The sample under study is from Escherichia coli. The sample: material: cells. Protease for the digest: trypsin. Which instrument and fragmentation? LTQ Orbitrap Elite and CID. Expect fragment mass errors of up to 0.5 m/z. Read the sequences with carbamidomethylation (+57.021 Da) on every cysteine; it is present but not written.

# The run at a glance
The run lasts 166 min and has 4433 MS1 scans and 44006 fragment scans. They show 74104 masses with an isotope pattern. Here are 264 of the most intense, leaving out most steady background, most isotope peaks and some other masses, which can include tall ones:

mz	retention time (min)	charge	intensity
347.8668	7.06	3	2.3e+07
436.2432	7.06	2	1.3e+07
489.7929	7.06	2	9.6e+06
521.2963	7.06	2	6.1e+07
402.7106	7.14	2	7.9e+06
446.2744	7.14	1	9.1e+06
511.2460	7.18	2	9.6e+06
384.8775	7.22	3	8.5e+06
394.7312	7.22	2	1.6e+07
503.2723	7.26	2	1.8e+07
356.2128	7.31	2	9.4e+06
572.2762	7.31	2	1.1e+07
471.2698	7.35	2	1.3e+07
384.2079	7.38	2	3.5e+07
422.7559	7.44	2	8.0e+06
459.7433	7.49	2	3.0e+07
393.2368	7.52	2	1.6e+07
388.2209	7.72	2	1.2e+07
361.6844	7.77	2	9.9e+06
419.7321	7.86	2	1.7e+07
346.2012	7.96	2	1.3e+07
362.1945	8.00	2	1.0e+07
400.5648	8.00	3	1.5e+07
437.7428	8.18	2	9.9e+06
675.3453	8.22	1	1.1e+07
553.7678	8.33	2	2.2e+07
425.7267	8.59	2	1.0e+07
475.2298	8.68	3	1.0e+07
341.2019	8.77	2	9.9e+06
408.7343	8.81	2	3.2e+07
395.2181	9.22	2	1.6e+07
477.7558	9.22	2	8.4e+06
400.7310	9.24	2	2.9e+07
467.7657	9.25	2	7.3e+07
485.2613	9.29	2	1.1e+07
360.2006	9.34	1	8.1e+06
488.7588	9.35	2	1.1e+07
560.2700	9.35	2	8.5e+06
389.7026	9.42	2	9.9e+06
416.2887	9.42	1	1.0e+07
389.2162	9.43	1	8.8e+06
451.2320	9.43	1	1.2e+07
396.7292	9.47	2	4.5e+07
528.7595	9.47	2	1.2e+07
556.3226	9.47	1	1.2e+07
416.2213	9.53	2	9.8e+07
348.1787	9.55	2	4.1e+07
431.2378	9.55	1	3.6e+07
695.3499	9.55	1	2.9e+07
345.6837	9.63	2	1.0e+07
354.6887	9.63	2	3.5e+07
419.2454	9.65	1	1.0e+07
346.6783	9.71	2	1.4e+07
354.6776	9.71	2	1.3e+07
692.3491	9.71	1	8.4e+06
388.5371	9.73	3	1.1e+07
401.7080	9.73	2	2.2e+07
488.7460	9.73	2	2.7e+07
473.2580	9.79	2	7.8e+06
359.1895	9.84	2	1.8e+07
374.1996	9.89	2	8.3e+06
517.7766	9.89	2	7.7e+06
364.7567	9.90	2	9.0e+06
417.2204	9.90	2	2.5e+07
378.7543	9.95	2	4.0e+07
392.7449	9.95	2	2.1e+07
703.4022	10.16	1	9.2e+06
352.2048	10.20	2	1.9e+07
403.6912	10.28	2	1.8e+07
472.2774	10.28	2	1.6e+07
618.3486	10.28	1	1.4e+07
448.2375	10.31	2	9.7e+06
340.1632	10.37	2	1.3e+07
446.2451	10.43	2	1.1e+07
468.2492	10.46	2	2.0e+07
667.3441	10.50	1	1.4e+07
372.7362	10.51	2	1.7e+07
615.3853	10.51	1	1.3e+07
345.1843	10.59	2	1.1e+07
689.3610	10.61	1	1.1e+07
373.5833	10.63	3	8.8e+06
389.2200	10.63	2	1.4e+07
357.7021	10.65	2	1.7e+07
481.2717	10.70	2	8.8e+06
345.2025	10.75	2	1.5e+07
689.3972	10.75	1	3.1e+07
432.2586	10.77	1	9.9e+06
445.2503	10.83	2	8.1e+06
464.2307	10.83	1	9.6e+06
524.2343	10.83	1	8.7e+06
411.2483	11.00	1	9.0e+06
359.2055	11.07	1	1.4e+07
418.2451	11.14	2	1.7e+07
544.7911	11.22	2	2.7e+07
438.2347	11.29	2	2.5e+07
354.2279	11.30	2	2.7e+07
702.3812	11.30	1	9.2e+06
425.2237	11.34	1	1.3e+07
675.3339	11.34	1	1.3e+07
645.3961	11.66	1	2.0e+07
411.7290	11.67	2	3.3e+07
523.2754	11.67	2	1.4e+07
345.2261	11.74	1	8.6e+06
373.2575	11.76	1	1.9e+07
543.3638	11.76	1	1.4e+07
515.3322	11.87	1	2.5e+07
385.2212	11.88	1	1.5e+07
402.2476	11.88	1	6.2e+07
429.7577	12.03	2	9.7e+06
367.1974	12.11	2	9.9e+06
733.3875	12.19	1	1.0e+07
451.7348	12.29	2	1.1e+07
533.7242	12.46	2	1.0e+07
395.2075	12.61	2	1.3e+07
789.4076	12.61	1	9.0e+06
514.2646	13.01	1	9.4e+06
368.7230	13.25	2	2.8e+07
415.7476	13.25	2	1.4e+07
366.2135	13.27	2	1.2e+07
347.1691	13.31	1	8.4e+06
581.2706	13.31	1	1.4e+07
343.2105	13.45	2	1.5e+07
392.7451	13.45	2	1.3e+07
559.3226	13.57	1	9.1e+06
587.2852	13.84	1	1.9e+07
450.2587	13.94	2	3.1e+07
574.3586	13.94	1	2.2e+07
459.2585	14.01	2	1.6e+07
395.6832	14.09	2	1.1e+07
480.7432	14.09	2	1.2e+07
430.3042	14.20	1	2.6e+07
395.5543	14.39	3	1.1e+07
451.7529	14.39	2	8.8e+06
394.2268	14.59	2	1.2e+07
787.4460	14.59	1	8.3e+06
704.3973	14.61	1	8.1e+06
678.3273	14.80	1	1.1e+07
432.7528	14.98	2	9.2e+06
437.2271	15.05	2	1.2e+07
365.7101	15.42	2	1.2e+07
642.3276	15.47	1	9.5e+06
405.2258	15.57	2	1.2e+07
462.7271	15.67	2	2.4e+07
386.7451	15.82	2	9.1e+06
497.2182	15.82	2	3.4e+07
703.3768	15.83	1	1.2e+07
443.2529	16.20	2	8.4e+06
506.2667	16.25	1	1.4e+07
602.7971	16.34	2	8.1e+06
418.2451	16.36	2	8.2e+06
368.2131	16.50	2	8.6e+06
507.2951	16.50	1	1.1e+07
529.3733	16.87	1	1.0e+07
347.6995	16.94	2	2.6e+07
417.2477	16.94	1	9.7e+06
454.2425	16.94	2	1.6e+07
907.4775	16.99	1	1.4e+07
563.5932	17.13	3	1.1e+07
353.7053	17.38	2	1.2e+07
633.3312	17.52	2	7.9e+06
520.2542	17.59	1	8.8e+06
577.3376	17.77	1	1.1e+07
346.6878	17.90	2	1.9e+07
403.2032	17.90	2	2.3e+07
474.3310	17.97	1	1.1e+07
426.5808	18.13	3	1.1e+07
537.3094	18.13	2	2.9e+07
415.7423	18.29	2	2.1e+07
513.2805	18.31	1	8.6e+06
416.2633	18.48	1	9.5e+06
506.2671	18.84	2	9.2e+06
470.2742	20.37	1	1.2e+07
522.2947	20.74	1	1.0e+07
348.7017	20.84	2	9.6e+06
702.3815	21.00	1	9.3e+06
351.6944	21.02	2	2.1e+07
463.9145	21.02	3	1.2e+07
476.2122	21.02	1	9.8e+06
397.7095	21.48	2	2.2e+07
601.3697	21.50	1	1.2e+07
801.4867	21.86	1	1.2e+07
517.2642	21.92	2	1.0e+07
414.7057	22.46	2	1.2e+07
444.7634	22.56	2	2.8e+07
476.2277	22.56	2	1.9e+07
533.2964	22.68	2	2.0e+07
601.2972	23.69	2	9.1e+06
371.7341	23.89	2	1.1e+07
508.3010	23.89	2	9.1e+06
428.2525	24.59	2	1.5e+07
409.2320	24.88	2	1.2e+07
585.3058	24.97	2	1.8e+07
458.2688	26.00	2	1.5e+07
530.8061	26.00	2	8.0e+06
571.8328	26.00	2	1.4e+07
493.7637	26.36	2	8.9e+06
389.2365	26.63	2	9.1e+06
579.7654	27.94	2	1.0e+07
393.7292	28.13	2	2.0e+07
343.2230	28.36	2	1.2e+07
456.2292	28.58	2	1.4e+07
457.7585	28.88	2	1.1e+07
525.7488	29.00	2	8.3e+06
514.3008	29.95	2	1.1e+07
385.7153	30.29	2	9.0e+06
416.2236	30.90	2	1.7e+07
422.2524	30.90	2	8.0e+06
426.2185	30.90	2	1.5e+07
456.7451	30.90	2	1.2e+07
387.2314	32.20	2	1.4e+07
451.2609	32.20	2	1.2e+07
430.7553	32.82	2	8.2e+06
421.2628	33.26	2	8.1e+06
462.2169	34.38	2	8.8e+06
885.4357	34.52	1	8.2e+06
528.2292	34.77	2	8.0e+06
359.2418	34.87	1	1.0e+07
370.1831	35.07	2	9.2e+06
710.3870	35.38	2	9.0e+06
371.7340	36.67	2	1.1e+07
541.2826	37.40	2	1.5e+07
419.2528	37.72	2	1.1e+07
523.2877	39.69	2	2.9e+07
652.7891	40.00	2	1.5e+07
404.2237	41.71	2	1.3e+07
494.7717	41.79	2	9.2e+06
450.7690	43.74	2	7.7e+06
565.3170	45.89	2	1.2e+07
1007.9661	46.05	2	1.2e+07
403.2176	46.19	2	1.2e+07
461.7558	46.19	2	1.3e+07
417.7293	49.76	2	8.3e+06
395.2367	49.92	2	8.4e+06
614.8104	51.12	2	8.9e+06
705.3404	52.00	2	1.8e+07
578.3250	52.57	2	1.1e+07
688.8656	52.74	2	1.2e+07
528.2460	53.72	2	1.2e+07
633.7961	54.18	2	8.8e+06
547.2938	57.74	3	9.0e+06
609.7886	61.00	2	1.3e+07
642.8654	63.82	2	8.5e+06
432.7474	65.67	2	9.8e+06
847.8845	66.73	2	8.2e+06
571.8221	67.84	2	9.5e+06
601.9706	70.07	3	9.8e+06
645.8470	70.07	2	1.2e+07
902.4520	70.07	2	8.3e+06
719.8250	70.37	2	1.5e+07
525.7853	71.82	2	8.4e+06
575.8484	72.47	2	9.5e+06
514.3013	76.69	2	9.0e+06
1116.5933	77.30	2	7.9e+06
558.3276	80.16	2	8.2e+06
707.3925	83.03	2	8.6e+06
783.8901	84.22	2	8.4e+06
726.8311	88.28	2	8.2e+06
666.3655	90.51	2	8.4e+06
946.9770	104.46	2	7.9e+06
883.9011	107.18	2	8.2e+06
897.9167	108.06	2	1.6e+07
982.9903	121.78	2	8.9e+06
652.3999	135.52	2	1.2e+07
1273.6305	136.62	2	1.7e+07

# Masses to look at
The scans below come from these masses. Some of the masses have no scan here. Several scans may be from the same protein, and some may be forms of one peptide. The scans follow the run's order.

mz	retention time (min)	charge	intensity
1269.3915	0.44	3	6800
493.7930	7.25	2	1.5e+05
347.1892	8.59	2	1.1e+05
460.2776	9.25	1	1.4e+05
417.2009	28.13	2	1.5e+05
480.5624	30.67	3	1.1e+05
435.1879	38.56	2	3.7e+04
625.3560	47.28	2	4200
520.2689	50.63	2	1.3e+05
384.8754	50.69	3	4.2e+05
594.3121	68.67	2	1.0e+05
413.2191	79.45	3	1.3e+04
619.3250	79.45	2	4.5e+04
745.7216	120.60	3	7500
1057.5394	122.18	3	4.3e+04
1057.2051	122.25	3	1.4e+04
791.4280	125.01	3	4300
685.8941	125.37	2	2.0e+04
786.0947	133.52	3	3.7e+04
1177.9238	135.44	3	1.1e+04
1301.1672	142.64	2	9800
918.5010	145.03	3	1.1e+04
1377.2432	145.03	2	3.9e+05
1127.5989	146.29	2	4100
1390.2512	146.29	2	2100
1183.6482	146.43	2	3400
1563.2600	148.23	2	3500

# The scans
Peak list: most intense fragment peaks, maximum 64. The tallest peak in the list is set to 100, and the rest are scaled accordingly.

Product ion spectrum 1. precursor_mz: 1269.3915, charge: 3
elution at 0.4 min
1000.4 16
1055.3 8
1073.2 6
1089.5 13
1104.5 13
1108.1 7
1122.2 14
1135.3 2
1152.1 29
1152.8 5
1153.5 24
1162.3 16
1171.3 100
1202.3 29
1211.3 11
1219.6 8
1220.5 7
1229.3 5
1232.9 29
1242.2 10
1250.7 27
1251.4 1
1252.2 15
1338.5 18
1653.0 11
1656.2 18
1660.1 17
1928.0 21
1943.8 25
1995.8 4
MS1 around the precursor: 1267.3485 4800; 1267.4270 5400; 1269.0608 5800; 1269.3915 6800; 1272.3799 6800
Interpretation: none found

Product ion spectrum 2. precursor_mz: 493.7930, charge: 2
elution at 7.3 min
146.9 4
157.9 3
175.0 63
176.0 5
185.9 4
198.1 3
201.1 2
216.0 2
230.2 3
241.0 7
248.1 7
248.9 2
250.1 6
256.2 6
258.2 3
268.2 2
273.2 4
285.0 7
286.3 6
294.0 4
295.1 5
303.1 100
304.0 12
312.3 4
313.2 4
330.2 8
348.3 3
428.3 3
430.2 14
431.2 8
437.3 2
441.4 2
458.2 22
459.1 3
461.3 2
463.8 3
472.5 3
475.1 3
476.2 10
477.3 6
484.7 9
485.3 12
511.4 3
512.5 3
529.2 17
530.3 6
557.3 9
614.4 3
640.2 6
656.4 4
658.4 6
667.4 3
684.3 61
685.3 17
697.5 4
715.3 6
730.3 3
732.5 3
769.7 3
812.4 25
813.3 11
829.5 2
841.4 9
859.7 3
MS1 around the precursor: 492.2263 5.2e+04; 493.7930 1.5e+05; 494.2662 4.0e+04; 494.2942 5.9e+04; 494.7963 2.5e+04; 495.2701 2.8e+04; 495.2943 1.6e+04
Interpretation: LSTRPEKR - probable
Protein: Threonine--tRNA ligase (thrS, Q8XE27)
Identified fragments: y2 = 303.1, y1 = 175.0, b6 = 684.3, b7 = 812.4, b4 = 458.2, y4 = 529.2, a4 = 430.2, b7 isotope = 813.3, parent-H2O^2 = 484.7, y4 isotope = 530.3, b4 isotope = 459.1, b2 = 201.1

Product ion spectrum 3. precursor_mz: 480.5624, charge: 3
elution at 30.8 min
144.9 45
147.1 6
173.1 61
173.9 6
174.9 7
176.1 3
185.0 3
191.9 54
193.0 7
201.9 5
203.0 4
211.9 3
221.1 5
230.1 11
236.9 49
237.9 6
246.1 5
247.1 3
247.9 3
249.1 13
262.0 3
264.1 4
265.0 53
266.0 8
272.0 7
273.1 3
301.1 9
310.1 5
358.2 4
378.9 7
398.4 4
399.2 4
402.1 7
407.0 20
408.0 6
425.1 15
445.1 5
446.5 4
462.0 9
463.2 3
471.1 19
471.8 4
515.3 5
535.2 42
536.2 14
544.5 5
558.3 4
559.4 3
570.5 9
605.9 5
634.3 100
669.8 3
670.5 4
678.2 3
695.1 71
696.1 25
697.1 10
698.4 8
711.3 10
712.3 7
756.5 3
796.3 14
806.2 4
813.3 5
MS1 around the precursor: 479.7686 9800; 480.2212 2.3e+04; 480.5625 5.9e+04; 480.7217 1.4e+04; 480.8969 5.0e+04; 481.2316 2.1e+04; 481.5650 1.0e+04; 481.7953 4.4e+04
Interpretation: TAGAYWRGDSNNK - secure
Protein: Threonine--tRNA ligase (thrS, Q8XE27)
Identified fragments: y6 or y11^2 = 634.3, b2 = 173.1, b3 = 230.1, y9^2 = 570.5, b4 = 301.1, y1 = 147.1, y10^2 = 605.9, y3-NH3 = 358.2, y12^2 = 669.8

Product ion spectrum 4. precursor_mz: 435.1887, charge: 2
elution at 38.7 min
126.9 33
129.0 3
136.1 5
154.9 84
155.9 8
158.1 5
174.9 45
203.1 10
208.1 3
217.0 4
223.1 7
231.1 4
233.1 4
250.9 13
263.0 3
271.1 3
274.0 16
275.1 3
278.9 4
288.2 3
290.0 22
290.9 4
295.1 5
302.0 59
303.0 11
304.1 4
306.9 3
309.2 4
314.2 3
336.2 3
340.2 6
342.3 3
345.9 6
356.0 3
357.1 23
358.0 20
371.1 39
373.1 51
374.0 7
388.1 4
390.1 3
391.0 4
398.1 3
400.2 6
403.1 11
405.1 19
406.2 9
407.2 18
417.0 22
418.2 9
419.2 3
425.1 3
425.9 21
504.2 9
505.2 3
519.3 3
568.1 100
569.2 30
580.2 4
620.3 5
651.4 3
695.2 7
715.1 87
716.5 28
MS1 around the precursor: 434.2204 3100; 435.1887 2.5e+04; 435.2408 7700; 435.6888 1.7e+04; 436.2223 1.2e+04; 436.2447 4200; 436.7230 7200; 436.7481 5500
Interpretation: GPFMM[Oxidation]DR - favoured; else GPFM[Oxidation]MDR - outside chance
Positional isomers that this scan does not fully resolve.
Protein: Threonine--tRNA ligase (thrS, Q8XE27)
Identified fragments (top candidate): y4 = 568.1, y5 = 715.1, b2 = 154.9, b3 = 302.0, y1 = 174.9, a2 = 126.9, y4 isotope = 569.2, y2 = 290.0, parent-H2O^2 = 425.9, a3 = 274.0, b6 = 695.2

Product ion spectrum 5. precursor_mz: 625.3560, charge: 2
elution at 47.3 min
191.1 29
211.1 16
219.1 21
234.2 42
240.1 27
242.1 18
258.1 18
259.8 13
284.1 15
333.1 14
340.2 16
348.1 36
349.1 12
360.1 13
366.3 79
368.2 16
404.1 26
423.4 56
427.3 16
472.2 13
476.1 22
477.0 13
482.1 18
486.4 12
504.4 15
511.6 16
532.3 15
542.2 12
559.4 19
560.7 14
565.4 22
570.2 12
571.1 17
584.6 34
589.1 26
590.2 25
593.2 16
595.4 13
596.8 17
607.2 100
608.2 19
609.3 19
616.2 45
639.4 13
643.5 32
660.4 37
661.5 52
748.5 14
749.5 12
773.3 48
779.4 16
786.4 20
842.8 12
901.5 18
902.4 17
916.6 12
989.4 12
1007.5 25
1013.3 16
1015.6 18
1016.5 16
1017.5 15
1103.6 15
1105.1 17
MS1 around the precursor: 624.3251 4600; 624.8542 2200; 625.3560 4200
Interpretation: FAEKLQQAVSK at M+1 - secure
Protein: Succinate-semialdehyde dehydrogenase [NADP(+)] GabD (gabD, P25526)
Identified fragments: b7^2 = 423.4, y7 = 773.3, parent-H2O^2 = 616.2, y2 = 234.2, y6 = 660.4, b3 = 348.1, a2 = 191.1, y4 = 404.1, b5 = 589.1, b4 = 476.1, b2 = 219.1, y8 = 901.5, b9 = 1015.6, y5 = 532.3, y3 = 333.1

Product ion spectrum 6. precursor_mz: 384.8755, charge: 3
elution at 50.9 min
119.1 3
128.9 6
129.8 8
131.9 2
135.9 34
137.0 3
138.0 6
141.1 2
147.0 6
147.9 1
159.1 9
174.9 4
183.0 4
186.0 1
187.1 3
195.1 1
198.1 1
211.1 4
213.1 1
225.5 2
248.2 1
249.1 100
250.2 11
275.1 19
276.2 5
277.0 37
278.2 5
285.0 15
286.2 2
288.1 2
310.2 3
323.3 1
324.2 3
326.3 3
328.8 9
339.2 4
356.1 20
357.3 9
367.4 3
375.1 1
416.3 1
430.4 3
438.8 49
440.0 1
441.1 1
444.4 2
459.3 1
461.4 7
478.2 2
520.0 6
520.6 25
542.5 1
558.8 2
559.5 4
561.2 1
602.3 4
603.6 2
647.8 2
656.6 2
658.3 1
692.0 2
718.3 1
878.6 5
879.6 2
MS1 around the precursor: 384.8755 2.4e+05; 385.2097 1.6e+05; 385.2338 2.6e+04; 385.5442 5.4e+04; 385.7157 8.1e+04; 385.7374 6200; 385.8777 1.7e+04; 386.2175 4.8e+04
Interpretation: IYGTAWADKK - secure
Protein: Threonine--tRNA ligase (thrS, Q8XE27)
Identified fragments: a2 = 249.1, y8^2 = 438.8, b2 = 277.0, immonium Y = 135.9, y9^2 = 520.6, y2 = 275.1, immonium W = 159.1, y1 = 147.0, y2^2 = 138.0, y5^2 = 324.2

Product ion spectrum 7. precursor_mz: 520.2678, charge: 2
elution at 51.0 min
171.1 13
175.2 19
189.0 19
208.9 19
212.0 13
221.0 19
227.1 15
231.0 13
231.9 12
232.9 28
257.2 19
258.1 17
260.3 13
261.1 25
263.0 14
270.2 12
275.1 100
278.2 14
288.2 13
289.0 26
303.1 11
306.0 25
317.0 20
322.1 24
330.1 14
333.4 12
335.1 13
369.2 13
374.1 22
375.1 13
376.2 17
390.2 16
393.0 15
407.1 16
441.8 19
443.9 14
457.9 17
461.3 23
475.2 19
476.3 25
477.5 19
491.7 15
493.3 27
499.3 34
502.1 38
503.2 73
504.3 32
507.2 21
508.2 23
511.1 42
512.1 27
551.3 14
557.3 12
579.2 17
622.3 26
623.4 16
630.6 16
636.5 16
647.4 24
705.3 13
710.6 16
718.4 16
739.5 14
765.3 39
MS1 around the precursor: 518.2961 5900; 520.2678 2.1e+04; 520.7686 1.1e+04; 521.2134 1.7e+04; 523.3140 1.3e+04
Interpretation: YGTAWADKK - secure
Protein: Threonine--tRNA ligase (thrS, Q8XE27)
Identified fragments: y2 = 275.1, parent-H2O^2 = 511.1, b7 = 765.3, b3 = 322.1, y5 = 647.4, y4 = 461.3, y2-H2O = 257.2, b2 = 221.0, b5 = 579.2, y3 = 390.2, y6 = 718.4

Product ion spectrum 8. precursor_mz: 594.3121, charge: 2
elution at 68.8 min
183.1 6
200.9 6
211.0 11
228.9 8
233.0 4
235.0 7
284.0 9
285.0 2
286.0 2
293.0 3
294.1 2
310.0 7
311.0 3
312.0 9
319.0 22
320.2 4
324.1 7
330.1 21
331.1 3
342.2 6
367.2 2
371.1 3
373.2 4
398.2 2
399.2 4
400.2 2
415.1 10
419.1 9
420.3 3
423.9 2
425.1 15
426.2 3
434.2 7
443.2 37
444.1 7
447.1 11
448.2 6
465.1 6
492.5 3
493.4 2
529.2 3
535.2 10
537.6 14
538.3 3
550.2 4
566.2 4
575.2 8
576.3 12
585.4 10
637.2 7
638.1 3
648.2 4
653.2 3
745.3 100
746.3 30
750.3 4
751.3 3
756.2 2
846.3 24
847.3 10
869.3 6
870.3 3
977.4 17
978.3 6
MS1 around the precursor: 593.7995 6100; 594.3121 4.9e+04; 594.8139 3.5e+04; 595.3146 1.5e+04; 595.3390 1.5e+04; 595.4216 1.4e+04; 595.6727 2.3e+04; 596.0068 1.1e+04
Interpretation: LPMTPITDSGR - secure
Protein: 4-hydroxy-tetrahydrodipicolinate synthase (dapA, P63944)
Identified fragments: y7 = 745.3, b4 = 443.2, y7 isotope = 746.3, y8 = 846.3, y3 = 319.0, y9 = 977.4, b4-H2O = 425.1, y10^2 = 537.6, b2 = 211.0, y8 isotope = 847.3, y5 = 535.2, parent-H2O^2 = 585.4, a4 = 415.1, b3-H2O = 324.1, y4 = 434.2, b4 isotope = 444.1, b3 = 342.2, y9 isotope = 978.3, b8 = 869.3, a2 = 183.1, y6 = 648.2, b4-H2O isotope = 426.2, b8 isotope = 870.3, b6 = 653.2

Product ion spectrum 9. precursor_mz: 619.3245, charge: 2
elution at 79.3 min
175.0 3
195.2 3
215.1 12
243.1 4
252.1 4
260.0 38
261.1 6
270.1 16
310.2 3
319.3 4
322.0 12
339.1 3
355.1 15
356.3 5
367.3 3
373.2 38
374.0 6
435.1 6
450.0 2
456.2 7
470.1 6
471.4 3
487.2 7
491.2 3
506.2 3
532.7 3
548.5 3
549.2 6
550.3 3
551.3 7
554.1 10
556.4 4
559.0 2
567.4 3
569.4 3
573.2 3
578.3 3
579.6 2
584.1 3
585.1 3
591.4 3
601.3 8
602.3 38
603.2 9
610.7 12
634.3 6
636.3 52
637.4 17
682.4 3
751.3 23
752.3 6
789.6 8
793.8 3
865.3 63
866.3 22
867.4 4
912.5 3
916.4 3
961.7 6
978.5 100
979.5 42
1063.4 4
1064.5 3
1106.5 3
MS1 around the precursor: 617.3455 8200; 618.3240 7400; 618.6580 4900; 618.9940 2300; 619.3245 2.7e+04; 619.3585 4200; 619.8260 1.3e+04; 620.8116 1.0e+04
Interpretation: MKLNDSNLFR - secure
Protein: Succinate-semialdehyde dehydrogenase [NADP(+)] GabD (gabD, P25526)
Identified fragments: y8 = 978.5, y7 = 865.3, y5 = 636.3, y8 isotope = 979.5, b2 = 260.0, b3 = 373.2, b5 = 602.3, y6 = 751.3, y7 isotope = 866.3, y5 isotope = 637.4, b3-H2O = 355.1, y2 = 322.0, y9^2 = 554.1, b5 isotope = 603.2, b4 = 487.2, y6 isotope = 752.3, y3 = 435.1, b3 isotope = 374.0, b4-NH3 = 470.1, y4 = 549.2, b9 = 1063.4, b2-NH3 = 243.1, y1 = 175.0, y9 = 1106.5, b9 isotope = 1064.5, b8 = 916.4

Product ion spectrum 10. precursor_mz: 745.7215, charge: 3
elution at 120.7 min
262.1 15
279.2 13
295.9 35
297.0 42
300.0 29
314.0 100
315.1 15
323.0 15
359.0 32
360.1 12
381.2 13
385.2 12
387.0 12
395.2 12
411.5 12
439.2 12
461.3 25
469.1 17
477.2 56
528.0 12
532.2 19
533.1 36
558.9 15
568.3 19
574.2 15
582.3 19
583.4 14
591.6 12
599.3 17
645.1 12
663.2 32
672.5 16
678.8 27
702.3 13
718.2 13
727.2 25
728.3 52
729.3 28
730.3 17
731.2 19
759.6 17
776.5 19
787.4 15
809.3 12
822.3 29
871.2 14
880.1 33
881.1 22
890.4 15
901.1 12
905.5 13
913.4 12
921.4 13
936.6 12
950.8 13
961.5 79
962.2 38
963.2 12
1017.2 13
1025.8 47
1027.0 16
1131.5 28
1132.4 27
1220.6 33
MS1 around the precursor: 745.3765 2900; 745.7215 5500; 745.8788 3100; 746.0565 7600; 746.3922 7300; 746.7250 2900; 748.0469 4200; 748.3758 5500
Interpretation: NAQYDALLNQATQITDATKR - probable
Protein: Probable deoxycholate-binding periplasmic protein YgiS (ygiS, Q46863)
Identified fragments: b3 = 314.0, y17^2 = 961.5, b4 = 477.2, y18^2 = 1025.8, y5^2 = 295.9, y16^2 = 880.1, b6 = 663.2, b10 = 1131.5, b7 = 776.5, b5-H2O = 574.2

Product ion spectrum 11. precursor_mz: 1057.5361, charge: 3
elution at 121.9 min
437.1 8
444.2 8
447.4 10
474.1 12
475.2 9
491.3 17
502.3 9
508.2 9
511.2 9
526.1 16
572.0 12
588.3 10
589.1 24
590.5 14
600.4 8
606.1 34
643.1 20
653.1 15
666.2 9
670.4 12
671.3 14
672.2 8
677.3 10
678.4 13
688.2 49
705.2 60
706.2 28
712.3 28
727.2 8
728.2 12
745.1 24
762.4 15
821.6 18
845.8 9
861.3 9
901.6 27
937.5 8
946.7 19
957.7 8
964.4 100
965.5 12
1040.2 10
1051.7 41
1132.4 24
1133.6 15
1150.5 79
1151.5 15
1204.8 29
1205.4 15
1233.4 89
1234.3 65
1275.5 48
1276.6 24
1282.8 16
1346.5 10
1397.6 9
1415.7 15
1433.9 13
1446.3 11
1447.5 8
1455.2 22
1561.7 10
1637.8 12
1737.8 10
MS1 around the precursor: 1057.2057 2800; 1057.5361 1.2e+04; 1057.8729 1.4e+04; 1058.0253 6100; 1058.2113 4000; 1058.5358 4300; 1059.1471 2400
Interpretation: NFNDDVGPYEQSLVGTPVADPNKPLEVVR at M+1 - probable
Protein: Hydrogenase-2 large chain (hybC, P0ACE1)
Identified fragments: y27-H2O^3 = 964.4, y23^2 = 1233.4, b6 = 705.2, b6-NH3 = 688.2, y9 = 1051.7, b5 = 606.1, y22^2 = 1204.8, b6 isotope = 706.2, y6 = 712.3, b5-NH3 = 589.1, y27^2 = 1455.2, b4 = 491.3, y24^2 = 1282.8, b7 = 762.4, y13 = 1433.9, b4-NH3 = 474.1, a6 = 677.3, y16^2 = 845.8, y4 = 502.3, y26^2 = 1397.6

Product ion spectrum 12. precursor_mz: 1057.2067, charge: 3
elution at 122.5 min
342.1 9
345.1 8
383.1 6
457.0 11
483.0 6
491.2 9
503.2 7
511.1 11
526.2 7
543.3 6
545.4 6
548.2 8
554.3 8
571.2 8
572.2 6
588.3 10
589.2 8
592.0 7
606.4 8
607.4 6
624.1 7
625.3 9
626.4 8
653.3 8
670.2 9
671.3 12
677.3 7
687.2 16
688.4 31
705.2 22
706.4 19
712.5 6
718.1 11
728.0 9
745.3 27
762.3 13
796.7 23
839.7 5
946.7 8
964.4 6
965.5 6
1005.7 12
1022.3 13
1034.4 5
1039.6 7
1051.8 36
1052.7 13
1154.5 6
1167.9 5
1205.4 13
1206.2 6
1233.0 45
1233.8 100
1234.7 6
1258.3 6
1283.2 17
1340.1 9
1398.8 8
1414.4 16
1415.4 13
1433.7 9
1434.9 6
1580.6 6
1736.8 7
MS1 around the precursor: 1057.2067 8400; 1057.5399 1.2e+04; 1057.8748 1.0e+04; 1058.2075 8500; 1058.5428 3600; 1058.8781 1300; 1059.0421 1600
Interpretation: NFNDDVGPYEQSLVGTPVADPNKPLEVVR - probable
Protein: Hydrogenase-2 large chain (hybC, P0ACE1)
Identified fragments: y23^2 = 1233.0, b6-NH3 = 688.4, b7-NH3 = 745.3, y15^2 = 796.7, b6 = 705.2, y24^2 = 1283.2, b6-H2O = 687.2, b7 = 762.3, b9 = 1022.3, y13 = 1433.7, y25^2 = 1340.1, b4 = 491.2, b5 = 606.4, b16 = 1736.8, a6 = 677.3, y9^2 = 526.2, y6 = 712.5

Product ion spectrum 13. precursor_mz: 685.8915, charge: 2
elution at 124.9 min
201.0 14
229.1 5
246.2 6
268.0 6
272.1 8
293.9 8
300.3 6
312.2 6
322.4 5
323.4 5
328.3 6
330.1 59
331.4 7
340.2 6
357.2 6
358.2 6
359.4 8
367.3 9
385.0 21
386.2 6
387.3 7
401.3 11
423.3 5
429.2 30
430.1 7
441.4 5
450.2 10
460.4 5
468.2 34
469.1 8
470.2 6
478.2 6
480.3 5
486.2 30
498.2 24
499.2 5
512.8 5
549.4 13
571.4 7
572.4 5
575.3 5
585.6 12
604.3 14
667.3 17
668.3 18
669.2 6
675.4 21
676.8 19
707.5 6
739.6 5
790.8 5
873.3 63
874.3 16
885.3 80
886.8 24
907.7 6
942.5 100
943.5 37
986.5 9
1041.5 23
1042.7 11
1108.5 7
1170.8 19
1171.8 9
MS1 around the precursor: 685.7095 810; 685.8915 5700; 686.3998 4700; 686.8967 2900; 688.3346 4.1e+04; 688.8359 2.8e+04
Interpretation: TVEVGPLANMLVK - secure
Protein: Hydrogenase-2 large chain (hybC, P0ACE1)
Identified fragments: y9 = 942.5, y8 = 885.3, b3 = 330.1, y9 isotope = 943.5, b5-H2O = 468.2, b4 = 429.2, b5 = 486.2, y10 = 1041.5, y6 = 675.4, parent-H2O^2 = 676.8, y11 = 1170.8, a7 = 668.3, y5 = 604.3, b2 = 201.0, y10 isotope = 1042.7, y11 isotope = 1171.8, b5-H2O isotope = 469.1, b4 isotope = 430.1, b11-NH3 = 1108.5, y2 = 246.2, b3-H2O = 312.2, y2-NH3 = 229.1

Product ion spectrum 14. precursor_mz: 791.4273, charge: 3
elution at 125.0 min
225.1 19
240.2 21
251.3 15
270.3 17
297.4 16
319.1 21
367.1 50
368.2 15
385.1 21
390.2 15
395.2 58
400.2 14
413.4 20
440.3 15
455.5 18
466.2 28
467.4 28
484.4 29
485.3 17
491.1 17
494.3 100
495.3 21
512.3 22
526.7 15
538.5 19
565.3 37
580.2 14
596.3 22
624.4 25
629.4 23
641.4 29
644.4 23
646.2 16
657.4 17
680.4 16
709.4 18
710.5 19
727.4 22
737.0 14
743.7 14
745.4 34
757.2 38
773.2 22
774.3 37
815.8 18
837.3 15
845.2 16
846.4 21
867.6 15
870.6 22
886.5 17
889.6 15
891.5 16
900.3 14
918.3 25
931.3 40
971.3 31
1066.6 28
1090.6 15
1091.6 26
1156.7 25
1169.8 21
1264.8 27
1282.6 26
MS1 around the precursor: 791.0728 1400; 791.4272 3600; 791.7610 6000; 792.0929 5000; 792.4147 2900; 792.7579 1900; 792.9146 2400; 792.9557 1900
Relative to scan 8, the neutral mass is about 1184.65 Da heavier. The peaks in common include scan 8's y3, y7 and y8.
Interpretation: ELGLVATDTLRLPM[Oxidation]TPITDSGR - probable
Protein: 4-hydroxy-tetrahydrodipicolinate synthase (dapA, P63944)
Identified fragments: b5-H2O = 494.3, b4-H2O = 395.2, y17^2 = 931.3, b6-H2O = 565.3, y7 = 745.4, b12 = 1282.6, y7-H2O = 727.4, b5 = 512.3, b5-H2O isotope = 495.3, y8 = 846.4, b11 = 1169.8, y3 = 319.1, b2-H2O = 225.1, y15^2 = 845.2, y12^2 = 680.4, y10 or b21-H2O^2 = 1090.6, y13^2 = 737.0, b9 = 900.3

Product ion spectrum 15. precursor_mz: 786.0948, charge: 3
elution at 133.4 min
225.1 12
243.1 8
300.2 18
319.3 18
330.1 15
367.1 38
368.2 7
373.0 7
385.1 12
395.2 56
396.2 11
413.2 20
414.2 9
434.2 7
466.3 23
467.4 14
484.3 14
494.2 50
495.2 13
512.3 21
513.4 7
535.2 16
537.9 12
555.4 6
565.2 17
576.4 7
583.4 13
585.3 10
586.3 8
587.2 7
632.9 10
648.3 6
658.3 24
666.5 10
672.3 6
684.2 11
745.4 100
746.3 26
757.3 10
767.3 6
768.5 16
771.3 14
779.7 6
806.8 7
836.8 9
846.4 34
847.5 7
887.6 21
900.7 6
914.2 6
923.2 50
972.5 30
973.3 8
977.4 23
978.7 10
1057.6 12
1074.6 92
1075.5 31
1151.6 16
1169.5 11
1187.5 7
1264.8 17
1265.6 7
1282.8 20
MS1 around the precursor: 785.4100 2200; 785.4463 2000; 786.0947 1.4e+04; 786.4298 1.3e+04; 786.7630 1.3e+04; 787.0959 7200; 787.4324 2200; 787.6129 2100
Relative to scan 14, the neutral mass is about 16.00 Da lighter. Recurring here: scan 14's b5, b12, y3, y7 and y8. Moved by the same mass, divided by the ion's charge: scan 14's y12^2 to 672.3, y15^2 to 836.8, y17^2 to 923.2.
Interpretation: ELGLVATDTLRLPMTPITDSGR - secure
Protein: 4-hydroxy-tetrahydrodipicolinate synthase (dapA, P63944)
Identified fragments: y7 = 745.4, y10 = 1074.6, b4-H2O = 395.2, b5-H2O = 494.2, y17^2 = 923.2, y8 = 846.4, y10 isotope = 1075.5, y18^2 = 972.5, y7 isotope = 746.3, y9 = 977.4, y16^2 = 887.6, b5 = 512.3, b12 = 1282.8, b4 = 413.2, b3 = 300.2, y3 = 319.3, b11-H2O = 1151.6, y5 = 535.2, a5 = 484.3, b6 = 583.4, b5-H2O isotope = 495.2, b2-H2O = 225.1, y10^2 = 537.9, y20^2 = 1057.6, b11 or y11-H2O = 1169.5, b4-H2O isotope = 396.2, b7-H2O = 666.5, b11^2 or y11-H2O^2 = 585.3, b12-H2O^2 = 632.9, y15^2 = 836.8, b2 = 243.1, y11 = 1187.5, y4 = 434.2, b5 isotope = 513.4, b11-H2O^2 = 576.4, y8 isotope = 847.5, y7^2 = 373.0, a6 = 555.4, y12^2 = 672.3, y6 = 648.3

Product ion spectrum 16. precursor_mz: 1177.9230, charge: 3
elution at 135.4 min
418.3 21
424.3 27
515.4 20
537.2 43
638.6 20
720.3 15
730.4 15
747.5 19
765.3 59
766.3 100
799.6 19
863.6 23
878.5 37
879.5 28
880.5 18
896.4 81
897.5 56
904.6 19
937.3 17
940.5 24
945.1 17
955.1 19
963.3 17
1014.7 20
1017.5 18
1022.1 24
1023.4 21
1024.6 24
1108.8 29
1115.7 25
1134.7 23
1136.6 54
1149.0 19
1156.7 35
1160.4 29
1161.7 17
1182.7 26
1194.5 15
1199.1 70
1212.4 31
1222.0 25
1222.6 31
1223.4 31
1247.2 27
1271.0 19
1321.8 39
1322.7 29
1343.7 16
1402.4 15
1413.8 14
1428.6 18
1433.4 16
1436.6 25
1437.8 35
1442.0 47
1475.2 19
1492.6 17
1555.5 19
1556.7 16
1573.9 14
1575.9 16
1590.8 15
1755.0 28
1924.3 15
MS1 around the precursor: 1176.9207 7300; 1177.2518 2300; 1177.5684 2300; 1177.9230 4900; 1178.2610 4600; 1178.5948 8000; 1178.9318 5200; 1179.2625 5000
Interpretation: [Gln->pyro-Glu]-QQALINGEWLDANNGEAIDVTNPANGDKLGSVPK - probable
Protein: Succinate-semialdehyde dehydrogenase [NADP(+)] GabD (gabD, P25526)
Identified fragments: b10 = 1136.6, b5 = 537.2, b4 = 424.3, y12 = 1182.7, b13 = 1436.6, b9 = 1023.4, y10 = 1014.7, y24^3 = 799.6, b17^2 = 904.6, y19^2 = 963.3, b15-NH3 = 1590.8

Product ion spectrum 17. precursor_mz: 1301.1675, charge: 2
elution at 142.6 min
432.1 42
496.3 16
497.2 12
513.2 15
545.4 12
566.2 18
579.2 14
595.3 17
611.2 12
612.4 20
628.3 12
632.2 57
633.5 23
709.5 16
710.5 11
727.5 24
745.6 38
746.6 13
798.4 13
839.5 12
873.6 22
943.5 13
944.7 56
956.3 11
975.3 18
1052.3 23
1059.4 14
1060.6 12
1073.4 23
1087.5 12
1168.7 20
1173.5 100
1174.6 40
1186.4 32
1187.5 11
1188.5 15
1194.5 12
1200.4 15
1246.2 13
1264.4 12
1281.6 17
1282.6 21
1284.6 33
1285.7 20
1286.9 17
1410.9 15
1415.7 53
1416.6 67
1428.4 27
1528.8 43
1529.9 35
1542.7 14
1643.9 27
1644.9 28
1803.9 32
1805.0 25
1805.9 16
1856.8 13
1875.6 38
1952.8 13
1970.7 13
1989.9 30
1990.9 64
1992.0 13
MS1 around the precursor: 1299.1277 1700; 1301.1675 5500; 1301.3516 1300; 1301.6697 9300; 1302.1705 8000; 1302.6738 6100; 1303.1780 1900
Interpretation: VNGELVDACDLIENDAQLSIITAK - secure
Protein: Threonine--tRNA ligase (thrS, Q8XE27)
Identified fragments: y11 = 1173.5, y6 = 632.2, y9 = 944.7, y13 = 1415.7, y14 = 1528.8, y4 = 432.1, y11 isotope = 1174.6, y7 = 745.6, y14 isotope = 1529.9, y16 = 1803.9, b11 = 1186.4, y18 = 1989.9, y15 isotope = 1644.9, b13 = 1428.4, y15 = 1643.9, y16 isotope = 1805.0, b7 or y7-H2O = 727.5, b10 = 1073.4, y8 = 873.6, b12-NH3 = 1282.6, b6 = 612.4, b12-H2O = 1281.6, b6-NH3 = 595.3, b5-NH3 = 496.3, b5 = 513.2, b14 = 1542.7, y10 = 1059.4, b17 = 1856.8, b18-NH3 = 1952.8, y7 isotope = 746.6, b8 = 798.4, y5 = 545.4, y22^2 = 1194.5, b11 isotope = 1187.5

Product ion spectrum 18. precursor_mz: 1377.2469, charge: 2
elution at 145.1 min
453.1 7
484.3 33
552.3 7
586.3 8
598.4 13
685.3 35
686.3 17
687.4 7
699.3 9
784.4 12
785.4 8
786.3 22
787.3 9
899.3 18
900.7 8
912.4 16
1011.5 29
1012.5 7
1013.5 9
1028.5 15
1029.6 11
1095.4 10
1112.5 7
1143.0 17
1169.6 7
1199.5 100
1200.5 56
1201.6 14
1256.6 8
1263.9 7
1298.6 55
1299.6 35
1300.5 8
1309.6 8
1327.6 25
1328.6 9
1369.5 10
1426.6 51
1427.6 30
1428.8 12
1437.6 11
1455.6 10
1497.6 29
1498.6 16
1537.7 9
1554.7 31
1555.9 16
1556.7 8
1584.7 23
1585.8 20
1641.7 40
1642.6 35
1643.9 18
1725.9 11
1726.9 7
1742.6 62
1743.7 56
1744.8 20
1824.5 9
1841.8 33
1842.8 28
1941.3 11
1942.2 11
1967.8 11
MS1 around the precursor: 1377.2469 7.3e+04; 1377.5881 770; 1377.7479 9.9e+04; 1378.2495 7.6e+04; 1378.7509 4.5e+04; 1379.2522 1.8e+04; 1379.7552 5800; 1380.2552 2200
Interpretation: AGVPAGVFNVVTGSAGAVGNELTSNPLVR - secure
Protein: Succinate-semialdehyde dehydrogenase [NADP(+)] GabD (gabD, P25526)
Identified fragments: y11 = 1199.5, y18 = 1742.6, y18 isotope = 1743.7, y11 isotope = 1200.5, y12 = 1298.6, y14 = 1426.6, y17 = 1641.7, y6 = 685.3, y17 isotope = 1642.6, y12 isotope = 1299.6, y19 = 1841.8, y4 = 484.3, b18 = 1554.7, y14 isotope = 1427.6, b11 = 1011.5, y15 = 1497.6, y19 isotope = 1842.8, b15 = 1327.6, y16 = 1584.7, y7 = 786.3, y16 isotope = 1585.8, y8 = 899.3, y6 isotope = 686.3, b10 = 912.4, y15 isotope = 1498.6, y9 = 1028.5, y5 = 598.4, b20 = 1725.9, y9 isotope = 1029.6, b22 = 1967.8, b17-H2O = 1437.6, y13 = 1369.5, b17 = 1455.6, b12-NH3 = 1095.4, y7 isotope = 787.3, b18-NH3 = 1537.7, b8 = 699.3, b15 isotope = 1328.6, b14 = 1256.6, b15-H2O = 1309.6, y26^2 = 1263.9, b7 = 552.3, b13 = 1169.6, b11 isotope = 1012.5, b12 = 1112.5, b20 isotope = 1726.9, b6 = 453.1

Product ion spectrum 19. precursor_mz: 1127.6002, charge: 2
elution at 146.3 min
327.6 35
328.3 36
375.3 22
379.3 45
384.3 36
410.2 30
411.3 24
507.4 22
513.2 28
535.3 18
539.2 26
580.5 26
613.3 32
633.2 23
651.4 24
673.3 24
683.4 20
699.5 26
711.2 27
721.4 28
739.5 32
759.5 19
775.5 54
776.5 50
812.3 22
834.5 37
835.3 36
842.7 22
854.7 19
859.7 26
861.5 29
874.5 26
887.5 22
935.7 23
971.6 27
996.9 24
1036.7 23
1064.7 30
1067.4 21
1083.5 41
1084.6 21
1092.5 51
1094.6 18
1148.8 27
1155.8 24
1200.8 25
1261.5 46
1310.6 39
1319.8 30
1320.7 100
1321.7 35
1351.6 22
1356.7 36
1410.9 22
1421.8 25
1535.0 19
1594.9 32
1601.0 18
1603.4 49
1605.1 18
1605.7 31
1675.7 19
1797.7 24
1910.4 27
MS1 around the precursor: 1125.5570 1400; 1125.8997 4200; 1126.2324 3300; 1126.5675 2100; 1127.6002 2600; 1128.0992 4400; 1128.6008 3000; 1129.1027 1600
Interpretation: [Gln->pyro-Glu]-QPIGVTAAITPWNFPAAM[Oxidation]ITR - probable
Protein: Succinate-semialdehyde dehydrogenase [NADP(+)] GabD (gabD, P25526)
Identified fragments: y7 = 775.5, b4 = 379.3, b9 = 834.5, y11 = 1319.8, b8 = 721.4, y12^2 = 711.2, y11-H2O^2 = 651.4, y9 = 1036.7

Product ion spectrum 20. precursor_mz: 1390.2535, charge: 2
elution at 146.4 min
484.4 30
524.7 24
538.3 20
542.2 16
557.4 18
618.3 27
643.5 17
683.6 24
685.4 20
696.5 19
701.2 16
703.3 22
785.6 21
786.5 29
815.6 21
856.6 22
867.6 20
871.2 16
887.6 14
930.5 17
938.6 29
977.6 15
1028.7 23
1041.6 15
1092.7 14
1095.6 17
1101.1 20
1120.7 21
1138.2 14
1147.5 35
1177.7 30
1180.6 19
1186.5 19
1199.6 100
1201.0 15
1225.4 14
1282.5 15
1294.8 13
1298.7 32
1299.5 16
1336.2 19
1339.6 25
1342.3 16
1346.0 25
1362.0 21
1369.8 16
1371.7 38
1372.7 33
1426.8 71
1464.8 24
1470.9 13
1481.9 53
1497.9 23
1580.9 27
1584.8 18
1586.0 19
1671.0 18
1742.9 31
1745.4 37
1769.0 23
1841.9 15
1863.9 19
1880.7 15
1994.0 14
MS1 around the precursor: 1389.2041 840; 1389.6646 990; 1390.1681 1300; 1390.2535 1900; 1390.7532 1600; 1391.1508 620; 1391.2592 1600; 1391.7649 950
Against scan 18, this peptide measures about 26.01 Da heavier. The peaks in common include scan 18's y9, y11, y12, y13, y14, y15, y18 and y19. Moved by the same mass: that scan's b10 to 938.6, b17 to 1481.9, b18 to 1580.9, b22 to 1994.0.
Interpretation: [Delta:H(2)C(2)]-AGVPAGVFNVVTGSAGAVGNELTSNPLVR - probable
Protein: Succinate-semialdehyde dehydrogenase [NADP(+)] GabD (gabD, P25526)
Identified fragments: y11 = 1199.6, y14 = 1426.8, b17 = 1481.9, y12 = 1298.7, y18 = 1742.9, b13-H2O = 1177.7, y4 = 484.4, b10 = 938.6, y7 = 786.5, b18 = 1580.9, b17-NH3 = 1464.8, y15 = 1497.9, y9 = 1028.7, b12-H2O = 1120.7, y6 = 685.4, y13 = 1369.8, y19 = 1841.9, b22 = 1994.0, y22-H2O^2 = 1092.7

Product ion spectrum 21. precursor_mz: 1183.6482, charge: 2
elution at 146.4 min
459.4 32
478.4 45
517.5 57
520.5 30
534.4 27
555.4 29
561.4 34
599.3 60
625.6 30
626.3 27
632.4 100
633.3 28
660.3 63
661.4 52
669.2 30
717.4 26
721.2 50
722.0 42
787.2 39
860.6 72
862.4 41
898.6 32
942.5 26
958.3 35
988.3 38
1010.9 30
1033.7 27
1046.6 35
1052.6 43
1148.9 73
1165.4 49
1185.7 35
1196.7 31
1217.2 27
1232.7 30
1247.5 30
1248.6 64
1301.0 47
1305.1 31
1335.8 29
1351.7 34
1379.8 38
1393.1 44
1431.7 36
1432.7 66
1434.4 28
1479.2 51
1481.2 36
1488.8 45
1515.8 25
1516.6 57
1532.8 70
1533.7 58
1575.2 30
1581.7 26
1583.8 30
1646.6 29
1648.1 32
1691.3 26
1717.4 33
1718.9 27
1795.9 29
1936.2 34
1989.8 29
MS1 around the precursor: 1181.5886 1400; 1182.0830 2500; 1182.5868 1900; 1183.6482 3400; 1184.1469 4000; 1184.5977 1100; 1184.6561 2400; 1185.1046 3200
Interpretation: [Gln->pyro-Glu]-QPIGVTAAITPWNFPAAMITRK - probable
Protein: Succinate-semialdehyde dehydrogenase [NADP(+)] GabD (gabD, P25526)
Identified fragments: b7-H2O = 632.4, y10 = 1148.9, y13 = 1532.8, y13 isotope = 1533.7, y4 = 517.5, b5 = 478.4, y12 = 1431.7, b6-H2O = 561.4, b16 = 1648.1, b17 = 1718.9, y13-NH3 = 1515.8

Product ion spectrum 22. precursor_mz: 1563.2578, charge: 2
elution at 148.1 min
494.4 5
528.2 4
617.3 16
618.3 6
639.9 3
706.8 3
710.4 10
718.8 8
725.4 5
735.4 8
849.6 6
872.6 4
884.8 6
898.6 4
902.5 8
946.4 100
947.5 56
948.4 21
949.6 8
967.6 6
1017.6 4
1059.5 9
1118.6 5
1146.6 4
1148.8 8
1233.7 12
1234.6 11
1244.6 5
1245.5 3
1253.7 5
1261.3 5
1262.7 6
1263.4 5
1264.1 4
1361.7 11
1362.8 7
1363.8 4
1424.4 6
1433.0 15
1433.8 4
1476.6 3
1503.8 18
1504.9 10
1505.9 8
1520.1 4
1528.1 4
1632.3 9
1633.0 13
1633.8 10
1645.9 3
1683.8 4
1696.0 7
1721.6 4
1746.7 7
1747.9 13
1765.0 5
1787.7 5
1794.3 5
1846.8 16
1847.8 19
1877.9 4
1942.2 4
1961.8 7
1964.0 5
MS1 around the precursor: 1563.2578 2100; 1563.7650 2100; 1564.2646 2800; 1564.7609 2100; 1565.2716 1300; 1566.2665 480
Interpretation: EGNPIESQFNYTLEAAQSSLPMTPMTLR - probable
Protein: Lipoprotein NlpE (nlpE, P40710)
Identified fragments: y8 = 946.4, y8 isotope = 947.5, y17 isotope = 1847.8, y14 = 1503.8, y5 = 617.3, y17 = 1846.8, y13 = 1433.0, b16-NH3 = 1747.9, y15 = 1633.0, y11 = 1233.7, y11 isotope = 1234.6, y12 = 1361.7, b7-NH3 = 710.4, y14 isotope = 1504.9, y15 isotope = 1633.8, y9 = 1059.5, b18-H2O = 1961.8, b16-H2O = 1746.7, y5 isotope = 618.3, y7 = 849.6, b11-NH3 = 1262.7, b5-NH3 = 494.4, b16 = 1765.0, y13 isotope = 1433.8, y10 = 1146.6, b13-NH3 = 1476.6

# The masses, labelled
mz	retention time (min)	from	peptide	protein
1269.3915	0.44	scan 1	unknown	-
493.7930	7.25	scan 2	LSTRPEKR	thrS
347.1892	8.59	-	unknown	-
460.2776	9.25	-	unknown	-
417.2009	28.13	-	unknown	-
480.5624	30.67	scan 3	TAGAYWRGDSNNK	thrS
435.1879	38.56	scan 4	GPFMM[Oxidation]DR (site uncertain)	thrS
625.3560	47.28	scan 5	FAEKLQQAVSK at M+1	gabD
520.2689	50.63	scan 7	YGTAWADKK	thrS
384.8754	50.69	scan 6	IYGTAWADKK	thrS
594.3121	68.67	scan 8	LPMTPITDSGR	dapA
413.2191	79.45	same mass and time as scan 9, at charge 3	MKLNDSNLFR	gabD
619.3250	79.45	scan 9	MKLNDSNLFR	gabD
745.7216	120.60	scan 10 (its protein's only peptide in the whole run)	NAQYDALLNQATQITDATKR	ygiS (rests on one peptide)
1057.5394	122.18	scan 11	NFNDDVGPYEQSLVGTPVADPNKPLEVVR at M+1	hybC
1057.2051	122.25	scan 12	NFNDDVGPYEQSLVGTPVADPNKPLEVVR	hybC
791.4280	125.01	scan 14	ELGLVATDTLRLPM[Oxidation]TPITDSGR	dapA
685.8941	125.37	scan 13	TVEVGPLANMLVK	hybC
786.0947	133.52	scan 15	ELGLVATDTLRLPMTPITDSGR	dapA
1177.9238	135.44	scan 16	[Gln->pyro-Glu]-QQALINGEWLDANNGEAIDVTNPANGDKLGSVPK	gabD
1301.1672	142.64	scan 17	VNGELVDACDLIENDAQLSIITAK	thrS
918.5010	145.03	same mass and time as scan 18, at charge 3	AGVPAGVFNVVTGSAGAVGNELTSNPLVR	gabD
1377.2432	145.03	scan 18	AGVPAGVFNVVTGSAGAVGNELTSNPLVR	gabD
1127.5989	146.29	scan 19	[Gln->pyro-Glu]-QPIGVTAAITPWNFPAAM[Oxidation]ITR	gabD
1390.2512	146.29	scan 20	[Delta:H(2)C(2)]-AGVPAGVFNVVTGSAGAVGNELTSNPLVR	gabD
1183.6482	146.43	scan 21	[Gln->pyro-Glu]-QPIGVTAAITPWNFPAAMITRK	gabD
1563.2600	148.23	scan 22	EGNPIESQFNYTLEAAQSSLPMTPMTLR	nlpE

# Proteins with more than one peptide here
- Scans 2, 3, 4, 6, 7 and 17: 6 peptides of Threonine--tRNA ligase (thrS, Q8XE27). These scans cover residues 40-63, 201-213, 218-227, 295-301 and 420-427 of its 642 residues.
- Scans 5, 9, 16, 18, 19, 20 and 21: 6 peptides of Succinate-semialdehyde dehydrogenase [NADP(+)] GabD (gabD, P25526). These scans cover residues 1-44, 145-166, 199-227 and 305-315 of its 482 residues.
- Scans 8, 14 and 15: 2 peptides of 4-hydroxy-tetrahydrodipicolinate synthase (dapA, P63944). These scans cover residues 258-279 of its 292 residues.
- Scans 11, 12 and 13: 2 peptides of Hydrogenase-2 large chain (hybC, P0ACE1). These scans cover residues 374-386 and 510-538 of its 567 residues.